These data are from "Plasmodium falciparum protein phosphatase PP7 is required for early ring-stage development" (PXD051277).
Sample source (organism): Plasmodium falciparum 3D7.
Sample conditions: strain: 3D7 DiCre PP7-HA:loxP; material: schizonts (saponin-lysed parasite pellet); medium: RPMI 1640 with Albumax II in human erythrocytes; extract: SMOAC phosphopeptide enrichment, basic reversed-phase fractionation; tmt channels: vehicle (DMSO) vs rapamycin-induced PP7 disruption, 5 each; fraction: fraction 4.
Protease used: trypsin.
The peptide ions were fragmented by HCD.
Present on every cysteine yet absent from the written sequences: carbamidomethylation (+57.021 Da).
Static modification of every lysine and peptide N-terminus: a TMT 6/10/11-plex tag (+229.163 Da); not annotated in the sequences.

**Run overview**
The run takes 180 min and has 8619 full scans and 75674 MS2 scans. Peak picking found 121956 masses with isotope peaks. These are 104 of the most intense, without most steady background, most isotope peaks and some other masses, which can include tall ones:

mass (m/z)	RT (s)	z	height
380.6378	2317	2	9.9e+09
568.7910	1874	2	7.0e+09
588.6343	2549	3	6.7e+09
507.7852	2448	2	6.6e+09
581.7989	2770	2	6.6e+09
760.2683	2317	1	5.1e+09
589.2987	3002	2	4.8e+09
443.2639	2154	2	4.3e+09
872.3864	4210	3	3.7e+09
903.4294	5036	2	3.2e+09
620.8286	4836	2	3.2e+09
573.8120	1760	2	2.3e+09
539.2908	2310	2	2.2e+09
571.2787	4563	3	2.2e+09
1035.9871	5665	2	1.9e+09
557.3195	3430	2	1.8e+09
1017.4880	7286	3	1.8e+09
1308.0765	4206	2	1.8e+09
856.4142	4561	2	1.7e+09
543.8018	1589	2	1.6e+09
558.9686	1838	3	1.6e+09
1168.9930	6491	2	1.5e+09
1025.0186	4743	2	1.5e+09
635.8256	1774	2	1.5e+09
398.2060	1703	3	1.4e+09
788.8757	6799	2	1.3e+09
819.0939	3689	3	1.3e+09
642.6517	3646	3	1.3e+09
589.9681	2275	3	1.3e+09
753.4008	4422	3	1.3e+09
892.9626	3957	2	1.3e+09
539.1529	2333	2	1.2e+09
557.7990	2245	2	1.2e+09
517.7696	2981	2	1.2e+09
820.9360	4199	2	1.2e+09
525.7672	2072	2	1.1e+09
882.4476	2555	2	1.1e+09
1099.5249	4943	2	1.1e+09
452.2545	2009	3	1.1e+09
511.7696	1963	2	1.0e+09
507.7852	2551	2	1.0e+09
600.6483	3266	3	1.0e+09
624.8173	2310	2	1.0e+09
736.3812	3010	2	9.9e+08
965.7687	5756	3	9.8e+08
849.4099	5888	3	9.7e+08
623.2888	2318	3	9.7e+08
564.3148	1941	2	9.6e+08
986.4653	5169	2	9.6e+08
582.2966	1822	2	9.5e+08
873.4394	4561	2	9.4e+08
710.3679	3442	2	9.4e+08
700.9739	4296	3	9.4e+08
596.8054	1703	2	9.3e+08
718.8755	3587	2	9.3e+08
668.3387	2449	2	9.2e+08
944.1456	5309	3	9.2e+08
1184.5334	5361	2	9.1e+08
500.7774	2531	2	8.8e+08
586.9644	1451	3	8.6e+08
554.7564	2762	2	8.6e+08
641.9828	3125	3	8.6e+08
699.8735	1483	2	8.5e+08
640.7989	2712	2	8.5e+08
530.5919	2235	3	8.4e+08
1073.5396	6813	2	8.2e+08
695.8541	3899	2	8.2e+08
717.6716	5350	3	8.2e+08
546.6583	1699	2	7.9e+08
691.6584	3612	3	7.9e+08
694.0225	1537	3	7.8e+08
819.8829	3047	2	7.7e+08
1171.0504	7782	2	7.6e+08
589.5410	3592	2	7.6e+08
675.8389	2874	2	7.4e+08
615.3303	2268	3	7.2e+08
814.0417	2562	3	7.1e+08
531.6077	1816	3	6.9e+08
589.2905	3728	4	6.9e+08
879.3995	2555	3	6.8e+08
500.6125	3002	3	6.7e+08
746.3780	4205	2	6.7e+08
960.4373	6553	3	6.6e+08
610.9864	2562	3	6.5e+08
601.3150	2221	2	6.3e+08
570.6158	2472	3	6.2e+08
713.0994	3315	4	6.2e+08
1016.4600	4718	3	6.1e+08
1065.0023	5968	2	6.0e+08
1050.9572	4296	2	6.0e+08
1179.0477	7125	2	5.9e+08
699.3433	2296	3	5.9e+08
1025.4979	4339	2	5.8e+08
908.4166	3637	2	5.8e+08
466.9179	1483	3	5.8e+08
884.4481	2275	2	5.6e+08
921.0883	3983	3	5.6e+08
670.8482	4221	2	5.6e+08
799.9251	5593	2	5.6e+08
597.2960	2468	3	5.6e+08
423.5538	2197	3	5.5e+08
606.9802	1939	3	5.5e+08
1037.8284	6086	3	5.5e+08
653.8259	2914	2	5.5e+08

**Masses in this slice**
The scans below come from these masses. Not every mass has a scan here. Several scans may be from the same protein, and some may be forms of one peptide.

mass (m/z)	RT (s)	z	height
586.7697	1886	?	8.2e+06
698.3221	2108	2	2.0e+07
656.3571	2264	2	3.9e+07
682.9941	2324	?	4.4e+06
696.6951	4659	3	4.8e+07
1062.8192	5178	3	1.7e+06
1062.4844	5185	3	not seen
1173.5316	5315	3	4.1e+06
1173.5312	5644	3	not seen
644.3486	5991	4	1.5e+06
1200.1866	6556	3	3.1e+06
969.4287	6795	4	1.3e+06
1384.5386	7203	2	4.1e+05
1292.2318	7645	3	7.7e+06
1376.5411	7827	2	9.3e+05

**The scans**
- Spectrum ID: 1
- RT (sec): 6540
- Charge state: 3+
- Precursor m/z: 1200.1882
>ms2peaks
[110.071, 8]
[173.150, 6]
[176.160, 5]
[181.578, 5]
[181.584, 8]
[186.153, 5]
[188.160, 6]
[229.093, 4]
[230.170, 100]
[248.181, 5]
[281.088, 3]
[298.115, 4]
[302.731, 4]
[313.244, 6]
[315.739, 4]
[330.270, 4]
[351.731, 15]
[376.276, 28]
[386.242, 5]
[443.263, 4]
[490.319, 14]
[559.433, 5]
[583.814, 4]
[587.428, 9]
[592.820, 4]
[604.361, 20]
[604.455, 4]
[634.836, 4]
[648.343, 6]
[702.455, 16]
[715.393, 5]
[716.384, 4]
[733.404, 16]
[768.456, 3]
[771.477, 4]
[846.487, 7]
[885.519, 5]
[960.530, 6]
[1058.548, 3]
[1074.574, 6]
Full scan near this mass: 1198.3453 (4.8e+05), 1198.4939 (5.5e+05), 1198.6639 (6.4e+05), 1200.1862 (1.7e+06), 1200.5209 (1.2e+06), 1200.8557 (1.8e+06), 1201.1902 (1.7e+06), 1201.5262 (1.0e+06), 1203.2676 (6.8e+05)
Peptide: KDS[Phospho]NTS[Phospho]EQLNNS[Phospho]NNS[Phospho]LNNLENNK, unlikely or KDS[Phospho]NT[Phospho]S[Phospho]EQLNNS[Phospho]NNSLNNLENNK, unlikely or KDS[Phospho]NT[Phospho]S[Phospho]EQLNNSNNS[Phospho]LNNLENNK, unlikely or KDS[Phospho]NT[Phospho]SEQLNNS[Phospho]NNS[Phospho]LNNLENNK, unlikely
Too few site-determining ions to place the modification firmly.
From: DUF726-domain-containing protein (PF3D7_1205900, Q8I5Y6)
Assigned peaks for the first candidate:
m/z 376.276: y(1)
m/z 490.319: y(2)
m/z 604.361: y(3)
m/z 733.404: y(4)
m/z 846.487: y(5)
m/z 960.530: y(6)
m/z 1074.574: y(7)
m/z 587.428: b(1)
m/z 702.455: b(2)
m/z 351.731: b(2)²⁺
m/z 715.393: y(4)-H2O
m/z 716.384: y(4)-NH3
m/z 771.477: b(3)-H3PO4
m/z 386.242: b(3)-H3PO4²⁺
m/z 885.519: b(4)-H3PO4
m/z 443.263: b(4)-H3PO4²⁺
m/z 559.433: a(1)
m/z 229.093: internal-NN
m/z 281.088: internal-S[Phospho]L
m/z 230.170: tag ion

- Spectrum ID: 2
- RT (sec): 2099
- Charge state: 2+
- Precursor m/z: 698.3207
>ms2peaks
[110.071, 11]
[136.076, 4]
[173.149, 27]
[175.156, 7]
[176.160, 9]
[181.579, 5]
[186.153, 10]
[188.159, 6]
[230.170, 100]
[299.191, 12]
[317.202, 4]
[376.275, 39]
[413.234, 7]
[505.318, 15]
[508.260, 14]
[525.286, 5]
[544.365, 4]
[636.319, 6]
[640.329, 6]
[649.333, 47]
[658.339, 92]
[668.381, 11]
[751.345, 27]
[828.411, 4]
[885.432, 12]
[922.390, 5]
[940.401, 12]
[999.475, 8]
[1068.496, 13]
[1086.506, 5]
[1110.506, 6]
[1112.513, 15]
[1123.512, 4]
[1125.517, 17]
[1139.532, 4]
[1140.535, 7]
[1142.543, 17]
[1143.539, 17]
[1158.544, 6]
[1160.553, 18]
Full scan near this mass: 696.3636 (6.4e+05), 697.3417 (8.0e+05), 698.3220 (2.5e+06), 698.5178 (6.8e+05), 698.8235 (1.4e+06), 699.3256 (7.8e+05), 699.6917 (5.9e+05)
Peptide: S[Phospho]NGCYEK, confident
From: DUF726-domain-containing protein (PF3D7_1205900, Q8I5Y6)
Assigned peaks:
m/z 376.275: y(1)
m/z 505.318: y(2)
m/z 668.381: y(3)
m/z 828.411: y(4)
m/z 885.432: y(5)
m/z 999.475: y(6)
m/z 413.234: b(2)-H3PO4
m/z 922.390: b(6)-H3PO4
m/z 649.333: precursor-H3PO4²⁺
m/z 136.076: imm(Y)
m/z 230.170: tag ion

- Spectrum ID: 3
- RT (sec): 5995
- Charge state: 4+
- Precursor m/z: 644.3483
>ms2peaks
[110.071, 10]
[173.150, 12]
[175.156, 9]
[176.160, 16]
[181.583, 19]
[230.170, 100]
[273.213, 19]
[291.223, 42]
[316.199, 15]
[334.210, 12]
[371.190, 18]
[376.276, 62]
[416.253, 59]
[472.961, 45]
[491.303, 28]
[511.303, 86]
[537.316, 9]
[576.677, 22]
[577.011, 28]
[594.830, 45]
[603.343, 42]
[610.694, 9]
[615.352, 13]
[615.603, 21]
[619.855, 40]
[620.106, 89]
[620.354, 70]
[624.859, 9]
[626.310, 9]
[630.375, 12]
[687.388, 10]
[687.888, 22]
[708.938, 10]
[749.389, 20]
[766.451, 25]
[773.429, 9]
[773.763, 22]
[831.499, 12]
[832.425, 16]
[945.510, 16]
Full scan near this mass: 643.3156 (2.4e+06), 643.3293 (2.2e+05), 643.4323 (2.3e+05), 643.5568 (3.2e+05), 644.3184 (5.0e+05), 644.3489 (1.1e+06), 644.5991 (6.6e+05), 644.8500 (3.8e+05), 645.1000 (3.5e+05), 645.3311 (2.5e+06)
Peptide: EKDKLDDLT[Phospho]EEDK, confident
From: DUF726-domain-containing protein (PF3D7_1205900, Q8I5Y6)
Assigned peaks:
m/z 376.276: y(1)
m/z 491.303: y(2)
m/z 749.389: y(4)
m/z 831.499: b(3)
m/z 416.253: b(3)²⁺
m/z 708.938: b(6)²⁺
m/z 472.961: b(6)³⁺
m/z 766.451: b(7)²⁺
m/z 511.303: b(7)³⁺
m/z 832.425: y(5)-H3PO4
m/z 945.510: y(6)-H3PO4
m/z 619.855: precursor-H3PO4⁴⁺
m/z 230.170: tag ion
m/z 620.106: precursor-H3PO4⁴⁺ 13C
m/z 620.354: precursor-H3PO4⁴⁺ 13C2

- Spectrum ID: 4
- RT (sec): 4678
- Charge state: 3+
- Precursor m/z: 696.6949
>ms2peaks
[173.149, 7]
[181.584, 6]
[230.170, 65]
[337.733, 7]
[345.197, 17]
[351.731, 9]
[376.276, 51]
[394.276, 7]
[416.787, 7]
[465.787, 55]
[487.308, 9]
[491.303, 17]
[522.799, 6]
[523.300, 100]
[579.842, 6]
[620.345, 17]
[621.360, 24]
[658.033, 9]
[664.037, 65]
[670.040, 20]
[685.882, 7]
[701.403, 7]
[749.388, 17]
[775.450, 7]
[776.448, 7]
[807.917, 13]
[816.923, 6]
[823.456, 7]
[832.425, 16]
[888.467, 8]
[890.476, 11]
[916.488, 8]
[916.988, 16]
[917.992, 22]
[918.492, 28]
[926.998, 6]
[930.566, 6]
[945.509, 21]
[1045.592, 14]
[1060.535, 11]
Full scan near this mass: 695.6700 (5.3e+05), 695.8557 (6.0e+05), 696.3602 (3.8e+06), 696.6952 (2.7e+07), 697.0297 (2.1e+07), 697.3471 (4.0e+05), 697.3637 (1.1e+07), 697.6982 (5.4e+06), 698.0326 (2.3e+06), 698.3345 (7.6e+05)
Compared with scan 3, this peptide measures about 486.30 Da lighter. Shared peaks include that scan's y(1), y(2) and y(4). Moved by the same mass, divided by the ion's charge: scan 3's b(3) to 345.197 (b(1) here), b(6)²⁺ to 465.787 (b(4)²⁺ here), b(7)²⁺ to 523.300 (b(5)²⁺ here).
Peptide: DKLDDLT[Phospho]EEDK, confident
From: DUF726-domain-containing protein (PF3D7_1205900, Q8I5Y6)
Assigned peaks:
m/z 376.276: y(1)
m/z 491.303: y(2)
m/z 620.345: y(3)
m/z 749.388: y(4)
m/z 345.197: b(1)
m/z 351.731: b(2)²⁺
m/z 930.566: b(4)
m/z 465.787: b(4)²⁺
m/z 1045.592: b(5)
m/z 523.300: b(5)²⁺
m/z 579.842: b(6)²⁺
m/z 832.425: y(5)-H3PO4
m/z 945.509: y(6)-H3PO4
m/z 1060.535: y(7)-H3PO4
m/z 823.456: y(10)-H3PO4²⁺
m/z 621.360: b(7)-H3PO4²⁺
m/z 685.882: b(8)-H3PO4²⁺
m/z 807.917: b(10)-H3PO4²⁺
m/z 664.037: precursor-H3PO4³⁺
m/z 701.403: internal-KLDD
m/z 230.170: tag ion

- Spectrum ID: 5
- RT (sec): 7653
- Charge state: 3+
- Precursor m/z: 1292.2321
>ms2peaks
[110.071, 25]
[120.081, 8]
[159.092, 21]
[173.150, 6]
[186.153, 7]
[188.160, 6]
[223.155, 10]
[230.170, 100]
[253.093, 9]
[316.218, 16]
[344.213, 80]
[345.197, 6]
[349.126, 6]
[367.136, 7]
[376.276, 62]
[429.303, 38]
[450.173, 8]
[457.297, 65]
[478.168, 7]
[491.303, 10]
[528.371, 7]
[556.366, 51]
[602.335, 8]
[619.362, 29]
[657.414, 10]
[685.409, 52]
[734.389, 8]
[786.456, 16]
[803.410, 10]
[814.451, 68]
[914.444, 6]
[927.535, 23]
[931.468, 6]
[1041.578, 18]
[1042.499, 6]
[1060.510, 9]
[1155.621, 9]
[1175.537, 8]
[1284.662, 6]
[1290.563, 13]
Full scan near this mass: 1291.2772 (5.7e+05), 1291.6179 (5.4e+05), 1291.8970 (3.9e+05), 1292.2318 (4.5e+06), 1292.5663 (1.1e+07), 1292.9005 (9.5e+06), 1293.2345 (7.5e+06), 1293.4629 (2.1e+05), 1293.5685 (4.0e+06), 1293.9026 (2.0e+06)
Peptide: NIVEELNNEM[Oxidation]DFWQNDHIDDEQS[Phospho]DQDK, confident
From: DUF726-domain-containing protein (PF3D7_1205900, Q8I5Y6)
Assigned peaks:
m/z 376.276: y(1)
m/z 491.303: y(2)
m/z 619.362: y(3)
m/z 734.389: y(4)
m/z 344.213: b(1)
m/z 457.297: b(2)
m/z 556.366: b(3)
m/z 685.409: b(4)
m/z 814.451: b(5)
m/z 927.535: b(6)
m/z 1041.578: b(7)
m/z 1155.621: b(8)
m/z 1284.662: b(9)
m/z 602.335: y(3)-NH3
m/z 803.410: y(5)-H3PO4
m/z 931.468: y(6)-H3PO4
m/z 1060.510: y(7)-H3PO4
m/z 1175.537: y(8)-H3PO4
m/z 1290.563: y(9)-H3PO4
m/z 316.218: a(1)
m/z 429.303: a(2)
m/z 528.371: a(3)
m/z 657.414: a(4)
m/z 786.456: a(5)
m/z 253.093: internal-DH
m/z 367.136: internal-NDH
m/z 110.071: imm(H)
m/z 120.081: imm(F)
m/z 159.092: imm(W)
m/z 230.170: tag ion

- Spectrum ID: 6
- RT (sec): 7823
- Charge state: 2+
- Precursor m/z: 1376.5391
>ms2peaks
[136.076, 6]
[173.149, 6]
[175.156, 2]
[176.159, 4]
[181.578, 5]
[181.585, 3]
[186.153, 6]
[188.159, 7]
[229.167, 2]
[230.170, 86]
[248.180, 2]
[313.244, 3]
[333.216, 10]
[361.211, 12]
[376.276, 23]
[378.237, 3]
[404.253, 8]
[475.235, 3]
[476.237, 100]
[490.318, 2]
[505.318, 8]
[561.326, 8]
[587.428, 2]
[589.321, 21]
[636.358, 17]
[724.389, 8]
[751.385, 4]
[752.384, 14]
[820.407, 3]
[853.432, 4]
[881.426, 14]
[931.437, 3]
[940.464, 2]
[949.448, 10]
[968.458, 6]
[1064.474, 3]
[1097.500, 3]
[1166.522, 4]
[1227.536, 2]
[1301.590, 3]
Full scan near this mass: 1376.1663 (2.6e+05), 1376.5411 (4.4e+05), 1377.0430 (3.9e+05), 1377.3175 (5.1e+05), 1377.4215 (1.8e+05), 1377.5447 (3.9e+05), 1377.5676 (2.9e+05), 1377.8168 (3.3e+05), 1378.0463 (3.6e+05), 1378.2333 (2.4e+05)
Peptide: MDIYESES[Phospho]YYDES[Phospho]DMEK, likely or MDIYESESY[Phospho]YDES[Phospho]DMEK, unlikely
Too few site-determining ions to place the modification firmly.
From: DUF726-domain-containing protein (PF3D7_1205900, Q8I5Y6)
Assigned peaks for the first candidate:
m/z 376.276: y(1)
m/z 505.318: y(2)
m/z 636.358: y(3)
m/z 751.385: y(4)
m/z 361.211: b(1)
m/z 476.237: b(2)
m/z 589.321: b(3)
m/z 752.384: b(4)
m/z 881.426: b(5)
m/z 968.458: b(6)
m/z 1097.500: b(7)
m/z 820.407: y(5)-H3PO4
m/z 949.448: y(6)-H3PO4
m/z 1064.474: y(7)-H3PO4
m/z 1227.536: y(8)-H3PO4
m/z 1166.522: b(8)-H3PO4
m/z 333.216: a(1)
m/z 561.326: a(3)
m/z 724.389: a(4)
m/z 853.432: a(5)
m/z 940.464: a(6)
m/z 136.076: imm(Y)
m/z 230.170: tag ion

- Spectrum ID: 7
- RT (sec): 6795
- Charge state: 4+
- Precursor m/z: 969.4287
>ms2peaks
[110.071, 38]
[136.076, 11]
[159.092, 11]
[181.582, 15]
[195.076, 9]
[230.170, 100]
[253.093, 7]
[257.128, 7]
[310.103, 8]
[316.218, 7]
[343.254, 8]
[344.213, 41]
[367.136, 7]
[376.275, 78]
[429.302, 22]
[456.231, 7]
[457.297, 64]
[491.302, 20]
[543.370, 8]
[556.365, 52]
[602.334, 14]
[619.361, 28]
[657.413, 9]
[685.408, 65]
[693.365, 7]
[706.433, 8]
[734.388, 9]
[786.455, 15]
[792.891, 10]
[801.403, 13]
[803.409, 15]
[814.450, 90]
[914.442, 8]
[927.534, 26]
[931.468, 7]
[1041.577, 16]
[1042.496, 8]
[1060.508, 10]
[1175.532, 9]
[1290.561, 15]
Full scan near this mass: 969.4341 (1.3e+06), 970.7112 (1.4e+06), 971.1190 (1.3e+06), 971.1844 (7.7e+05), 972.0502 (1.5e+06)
The same neutral mass as scan 5, at another charge, but 14 min earlier. Shared peaks include that scan's b(4), b(5), b(6), b(7), y(1), y(2), y(3) and y(4).
Peptide: NIVEELNNEM[Oxidation]DFWQNDHIDDEQS[Phospho]DQDK, confident
From: DUF726-domain-containing protein (PF3D7_1205900, Q8I5Y6)
Assigned peaks:
m/z 376.275: y(1)
m/z 491.302: y(2)
m/z 619.361: y(3)
m/z 734.388: y(4)
m/z 344.213: b(1)
m/z 457.297: b(2)
m/z 556.365: b(3)
m/z 685.408: b(4)
m/z 814.450: b(5)
m/z 927.534: b(6)
m/z 1041.577: b(7)
m/z 602.334: y(3)-NH3
m/z 803.409: y(5)-H3PO4
m/z 931.468: y(6)-H3PO4
m/z 1060.508: y(7)-H3PO4
m/z 1175.532: y(8)-H3PO4
m/z 1290.561: y(9)-H3PO4
m/z 316.218: a(1)
m/z 429.302: a(2)
m/z 657.413: a(4)
m/z 786.455: a(5)
m/z 253.093: internal-DH
m/z 367.136: internal-NDH
m/z 110.071: imm(H)
m/z 159.092: imm(W)
m/z 230.170: tag ion

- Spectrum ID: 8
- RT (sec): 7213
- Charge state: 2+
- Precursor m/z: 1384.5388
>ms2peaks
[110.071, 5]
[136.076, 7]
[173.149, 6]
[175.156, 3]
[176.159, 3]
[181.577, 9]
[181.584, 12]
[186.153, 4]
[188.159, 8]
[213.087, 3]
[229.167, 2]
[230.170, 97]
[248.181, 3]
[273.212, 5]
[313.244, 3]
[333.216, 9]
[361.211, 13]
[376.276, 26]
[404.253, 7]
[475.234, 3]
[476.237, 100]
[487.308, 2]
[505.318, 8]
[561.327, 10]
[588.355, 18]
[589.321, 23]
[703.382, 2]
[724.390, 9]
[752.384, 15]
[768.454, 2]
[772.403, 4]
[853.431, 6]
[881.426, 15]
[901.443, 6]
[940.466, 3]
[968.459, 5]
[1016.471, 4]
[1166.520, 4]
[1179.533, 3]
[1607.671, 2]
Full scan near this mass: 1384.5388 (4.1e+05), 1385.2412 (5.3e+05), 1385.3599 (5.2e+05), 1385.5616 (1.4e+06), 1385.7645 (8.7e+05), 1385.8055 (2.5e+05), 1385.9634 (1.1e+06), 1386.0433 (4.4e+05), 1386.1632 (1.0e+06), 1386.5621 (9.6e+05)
Peptide: MDIYESES[Phospho]YYDES[Phospho]DM[Oxidation]EK, probable
From: DUF726-domain-containing protein (PF3D7_1205900, Q8I5Y6)
Assigned peaks:
m/z 376.276: y(1)
m/z 505.318: y(2)
m/z 361.211: b(1)
m/z 476.237: b(2)
m/z 589.321: b(3)
m/z 752.384: b(4)
m/z 881.426: b(5)
m/z 968.459: b(6)
m/z 487.308: y(2)-H2O
m/z 588.355: y(3)-CH4SO
m/z 703.382: y(4)-CH4SO
m/z 1166.520: b(8)-H3PO4
m/z 1607.671: b(11)-H3PO4
m/z 333.216: a(1)
m/z 561.327: a(3)
m/z 724.390: a(4)
m/z 853.431: a(5)
m/z 940.466: a(6)
m/z 136.076: imm(Y)
m/z 230.170: tag ion

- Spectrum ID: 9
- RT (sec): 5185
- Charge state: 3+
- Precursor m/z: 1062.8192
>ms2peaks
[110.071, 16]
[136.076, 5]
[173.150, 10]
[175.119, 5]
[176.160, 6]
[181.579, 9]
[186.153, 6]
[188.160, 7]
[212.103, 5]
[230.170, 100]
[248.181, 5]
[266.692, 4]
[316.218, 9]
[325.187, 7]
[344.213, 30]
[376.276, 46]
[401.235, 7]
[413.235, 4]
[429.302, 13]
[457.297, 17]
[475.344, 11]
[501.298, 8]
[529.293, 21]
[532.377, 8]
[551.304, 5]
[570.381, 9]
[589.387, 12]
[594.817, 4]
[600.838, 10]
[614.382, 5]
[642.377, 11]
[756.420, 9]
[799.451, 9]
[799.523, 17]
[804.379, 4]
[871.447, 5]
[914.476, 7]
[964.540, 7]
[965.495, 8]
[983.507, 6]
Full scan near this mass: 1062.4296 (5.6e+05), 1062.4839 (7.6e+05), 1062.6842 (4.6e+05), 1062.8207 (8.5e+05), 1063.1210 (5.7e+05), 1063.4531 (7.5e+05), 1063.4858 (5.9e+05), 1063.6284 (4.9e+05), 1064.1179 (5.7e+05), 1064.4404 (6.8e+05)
Peptide: GNQINDS[Phospho]NGCTNIGECNNDPLNVK picked at isotope +1, likely or GNQINDSNGCT[Phospho]NIGECNNDPLNVK picked at isotope +1, unlikely
Too few site-determining ions to place the modification firmly.
From: DUF726-domain-containing protein (PF3D7_1205900, Q8I5Y6)
Assigned peaks for the first candidate:
m/z 376.276: y(1)
m/z 475.344: y(2)
m/z 589.387: y(3)
m/z 799.523: y(5)
m/z 401.235: b(2)
m/z 529.293: b(3)
m/z 642.377: b(4)
m/z 756.420: b(5)
m/z 871.447: b(6)
m/z 501.298: a(3)
m/z 614.382: a(4)
m/z 325.187: internal-PLN
m/z 230.170: tag ion

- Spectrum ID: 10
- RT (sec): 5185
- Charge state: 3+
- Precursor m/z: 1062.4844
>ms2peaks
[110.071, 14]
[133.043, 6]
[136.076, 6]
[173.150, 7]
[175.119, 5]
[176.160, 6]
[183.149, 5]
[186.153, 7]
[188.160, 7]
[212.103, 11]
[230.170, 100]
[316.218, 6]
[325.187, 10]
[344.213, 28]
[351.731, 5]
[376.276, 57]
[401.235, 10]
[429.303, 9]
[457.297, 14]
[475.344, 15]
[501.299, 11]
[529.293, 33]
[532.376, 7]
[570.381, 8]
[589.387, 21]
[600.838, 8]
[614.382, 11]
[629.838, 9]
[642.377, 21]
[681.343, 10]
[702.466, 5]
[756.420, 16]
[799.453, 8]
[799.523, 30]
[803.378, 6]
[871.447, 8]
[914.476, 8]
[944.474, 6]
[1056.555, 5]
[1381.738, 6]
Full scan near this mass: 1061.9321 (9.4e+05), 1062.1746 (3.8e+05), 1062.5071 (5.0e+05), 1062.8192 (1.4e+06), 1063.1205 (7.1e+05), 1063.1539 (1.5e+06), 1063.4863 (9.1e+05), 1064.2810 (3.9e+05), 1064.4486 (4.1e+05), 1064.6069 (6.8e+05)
Peptide: GNQINDS[Phospho]NGCTNIGECNNDPLNVK, likely or GNQINDSNGCT[Phospho]NIGECNNDPLNVK, unlikely
Too few site-determining ions to place the modification firmly.
From: DUF726-domain-containing protein (PF3D7_1205900, Q8I5Y6)
Assigned peaks for the first candidate:
m/z 376.276: y(1)
m/z 475.344: y(2)
m/z 589.387: y(3)
m/z 702.466: y(4)
m/z 799.523: y(5)
m/z 401.235: b(2)
m/z 529.293: b(3)
m/z 642.377: b(4)
m/z 756.420: b(5)
m/z 871.447: b(6)
m/z 501.299: a(3)
m/z 614.382: a(4)
m/z 325.187: internal-PLN
m/z 133.043: imm(C(cam))
m/z 230.170: tag ion

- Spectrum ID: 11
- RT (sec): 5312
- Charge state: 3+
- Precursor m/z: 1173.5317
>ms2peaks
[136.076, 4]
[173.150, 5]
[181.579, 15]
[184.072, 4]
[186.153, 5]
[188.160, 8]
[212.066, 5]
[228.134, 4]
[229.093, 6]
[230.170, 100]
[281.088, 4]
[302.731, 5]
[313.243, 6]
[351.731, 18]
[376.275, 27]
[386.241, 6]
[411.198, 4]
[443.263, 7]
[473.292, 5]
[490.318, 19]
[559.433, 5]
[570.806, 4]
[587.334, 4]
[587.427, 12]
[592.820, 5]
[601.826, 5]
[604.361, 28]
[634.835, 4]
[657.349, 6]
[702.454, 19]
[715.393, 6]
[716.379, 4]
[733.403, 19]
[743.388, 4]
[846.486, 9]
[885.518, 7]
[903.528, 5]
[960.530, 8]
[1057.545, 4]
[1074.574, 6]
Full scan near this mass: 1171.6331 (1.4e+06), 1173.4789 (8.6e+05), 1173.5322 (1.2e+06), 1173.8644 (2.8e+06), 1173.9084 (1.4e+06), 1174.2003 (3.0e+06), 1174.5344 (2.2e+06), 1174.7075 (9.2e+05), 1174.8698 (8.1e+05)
Peptide: KDS[Phospho]NTSEQLNNS[Phospho]NNS[Phospho]LNNLENNK, possible or KDS[Phospho]NTS[Phospho]EQLNNS[Phospho]NNSLNNLENNK, unlikely or KDS[Phospho]NTS[Phospho]EQLNNSNNS[Phospho]LNNLENNK, unlikely or KDSNTS[Phospho]EQLNNS[Phospho]NNS[Phospho]LNNLENNK, unlikely
Too few site-determining ions to place the modification firmly.
From: DUF726-domain-containing protein (PF3D7_1205900, Q8I5Y6), if the peptide is right
Assigned peaks for the first candidate:
m/z 376.275: y(1)
m/z 490.318: y(2)
m/z 604.361: y(3)
m/z 733.403: y(4)
m/z 846.486: y(5)
m/z 960.530: y(6)
m/z 1074.574: y(7)
m/z 587.427: b(1)
m/z 702.454: b(2)
m/z 351.731: b(2)²⁺
m/z 473.292: y(2)-NH3
m/z 587.334: y(3)-NH3
m/z 715.393: y(4)-H2O
m/z 716.379: y(4)-NH3
m/z 1057.545: y(7)-NH3
m/z 386.241: b(3)-H3PO4²⁺
m/z 885.518: b(4)-H3PO4
m/z 443.263: b(4)-H3PO4²⁺
m/z 601.826: b(7)-H3PO4²⁺
m/z 559.433: a(1)
m/z 228.134: internal-LN
m/z 229.093: internal-NN
m/z 281.088: internal-S[Phospho]L
m/z 230.170: tag ion

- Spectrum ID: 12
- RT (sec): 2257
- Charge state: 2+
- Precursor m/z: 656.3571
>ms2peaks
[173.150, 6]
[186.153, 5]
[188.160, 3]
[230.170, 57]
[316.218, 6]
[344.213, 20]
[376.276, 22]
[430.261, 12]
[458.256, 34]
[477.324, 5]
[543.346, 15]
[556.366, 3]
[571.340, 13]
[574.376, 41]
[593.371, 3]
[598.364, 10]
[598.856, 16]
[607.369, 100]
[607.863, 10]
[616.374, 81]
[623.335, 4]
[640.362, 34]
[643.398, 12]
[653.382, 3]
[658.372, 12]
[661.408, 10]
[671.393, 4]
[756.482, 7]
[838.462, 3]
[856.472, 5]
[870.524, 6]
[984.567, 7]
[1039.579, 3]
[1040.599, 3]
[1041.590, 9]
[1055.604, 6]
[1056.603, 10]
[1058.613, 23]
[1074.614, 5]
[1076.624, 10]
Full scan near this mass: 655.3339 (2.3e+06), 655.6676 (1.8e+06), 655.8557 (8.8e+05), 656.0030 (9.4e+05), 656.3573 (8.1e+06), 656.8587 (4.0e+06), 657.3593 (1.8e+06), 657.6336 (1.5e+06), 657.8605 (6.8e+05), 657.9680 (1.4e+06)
Peptide: NNIS[Phospho]PTK, confident
From: DUF726-domain-containing protein (PF3D7_1205900, Q8I5Y6)
Assigned peaks:
m/z 376.276: y(1)
m/z 477.324: y(2)
m/z 574.376: y(3)
m/z 344.213: b(1)
m/z 458.256: b(2)
m/z 571.340: b(3)
m/z 556.366: y(3)-H2O
m/z 643.398: y(4)-H3PO4
m/z 756.482: y(5)-H3PO4
m/z 870.524: y(6)-H3PO4
m/z 640.362: b(4)-H3PO4
m/z 838.462: b(6)-H3PO4
m/z 316.218: a(1)
m/z 430.261: a(2)
m/z 543.346: a(3)
m/z 607.369: precursor-H3PO4²⁺
m/z 230.170: tag ion

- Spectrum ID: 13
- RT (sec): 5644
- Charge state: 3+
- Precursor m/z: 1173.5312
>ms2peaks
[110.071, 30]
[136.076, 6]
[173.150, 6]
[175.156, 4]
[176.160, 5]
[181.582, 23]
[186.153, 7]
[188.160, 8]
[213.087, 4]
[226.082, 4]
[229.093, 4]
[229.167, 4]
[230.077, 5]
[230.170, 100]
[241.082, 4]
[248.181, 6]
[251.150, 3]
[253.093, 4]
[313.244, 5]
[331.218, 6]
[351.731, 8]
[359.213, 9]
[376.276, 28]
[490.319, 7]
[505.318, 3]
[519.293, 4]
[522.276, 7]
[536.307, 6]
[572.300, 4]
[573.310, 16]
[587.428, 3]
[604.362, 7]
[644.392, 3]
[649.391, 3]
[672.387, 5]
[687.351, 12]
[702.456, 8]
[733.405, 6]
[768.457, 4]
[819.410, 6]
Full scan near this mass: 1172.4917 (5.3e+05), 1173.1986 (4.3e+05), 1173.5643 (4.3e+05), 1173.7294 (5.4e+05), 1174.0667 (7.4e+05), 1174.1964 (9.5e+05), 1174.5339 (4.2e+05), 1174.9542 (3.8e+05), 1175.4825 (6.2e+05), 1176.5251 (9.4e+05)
Peptide: KDS[Phospho]NTS[Phospho]EQLNNSNNS[Phospho]LNNLENNK, unlikely or KDS[Phospho]NTS[Phospho]EQLNNS[Phospho]NNSLNNLENNK, unlikely or KDSNT[Phospho]S[Phospho]EQLNNSNNS[Phospho]LNNLENNK, unlikely or KDS[Phospho]NT[Phospho]SEQLNNSNNS[Phospho]LNNLENNK, unlikely
Too few site-determining ions to place the modification firmly.
From: DUF726-domain-containing protein (PF3D7_1205900, Q8I5Y6), if the peptide is right
Assigned peaks for the first candidate:
m/z 376.276: y(1)
m/z 490.319: y(2)
m/z 604.362: y(3)
m/z 733.405: y(4)
m/z 587.428: b(1)
m/z 702.456: b(2)
m/z 351.731: b(2)²⁺
m/z 230.170: tag ion

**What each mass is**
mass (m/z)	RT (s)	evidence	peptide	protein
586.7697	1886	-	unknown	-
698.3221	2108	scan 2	S[Phospho]NGCYEK	DUF726-domain-containing protein (Q8I5Y6)
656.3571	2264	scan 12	NNIS[Phospho]PTK	DUF726-domain-containing protein (Q8I5Y6)
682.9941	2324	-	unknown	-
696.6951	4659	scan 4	DKLDDLT[Phospho]EEDK	DUF726-domain-containing protein (Q8I5Y6)
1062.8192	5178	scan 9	GNQINDS[Phospho]NGCTNIGECNNDPLNVK picked at isotope +1 (site uncertain)	DUF726-domain-containing protein (Q8I5Y6)
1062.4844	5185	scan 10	GNQINDS[Phospho]NGCTNIGECNNDPLNVK (site uncertain)	DUF726-domain-containing protein (Q8I5Y6)
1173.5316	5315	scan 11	KDS[Phospho]NTSEQLNNS[Phospho]NNS[Phospho]LNNLENNK (uncertain)	DUF726-domain-containing protein (Q8I5Y6), if the peptide is right
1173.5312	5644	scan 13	KDS[Phospho]NTS[Phospho]EQLNNSNNS[Phospho]LNNLENNK (only a guess)	DUF726-domain-containing protein (Q8I5Y6), if the peptide is right
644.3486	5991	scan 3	EKDKLDDLT[Phospho]EEDK	DUF726-domain-containing protein (Q8I5Y6)
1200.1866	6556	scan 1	KDS[Phospho]NTS[Phospho]EQLNNS[Phospho]NNS[Phospho]LNNLENNK (site uncertain)	DUF726-domain-containing protein (Q8I5Y6)
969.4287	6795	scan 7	NIVEELNNEM[Oxidation]DFWQNDHIDDEQS[Phospho]DQDK	DUF726-domain-containing protein (Q8I5Y6)
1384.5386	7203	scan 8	MDIYESES[Phospho]YYDES[Phospho]DM[Oxidation]EK	DUF726-domain-containing protein (Q8I5Y6)
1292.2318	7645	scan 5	NIVEELNNEM[Oxidation]DFWQNDHIDDEQS[Phospho]DQDK	DUF726-domain-containing protein (Q8I5Y6)
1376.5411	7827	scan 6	MDIYESES[Phospho]YYDES[Phospho]DMEK (site uncertain)	DUF726-domain-containing protein (Q8I5Y6)

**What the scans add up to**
- Scans 1, 2, 3, 4, 5, 6, 7, 8, 9, 10 and 12: 8 peptides of DUF726-domain-containing protein (PF3D7_1205900, Q8I5Y6). These scans cover residues 351-377, 402-408, 451-474, 559-571, 574-580, 594-616 and 648-664 of its 1082 residues. Scans 11 and 13 may belong here too.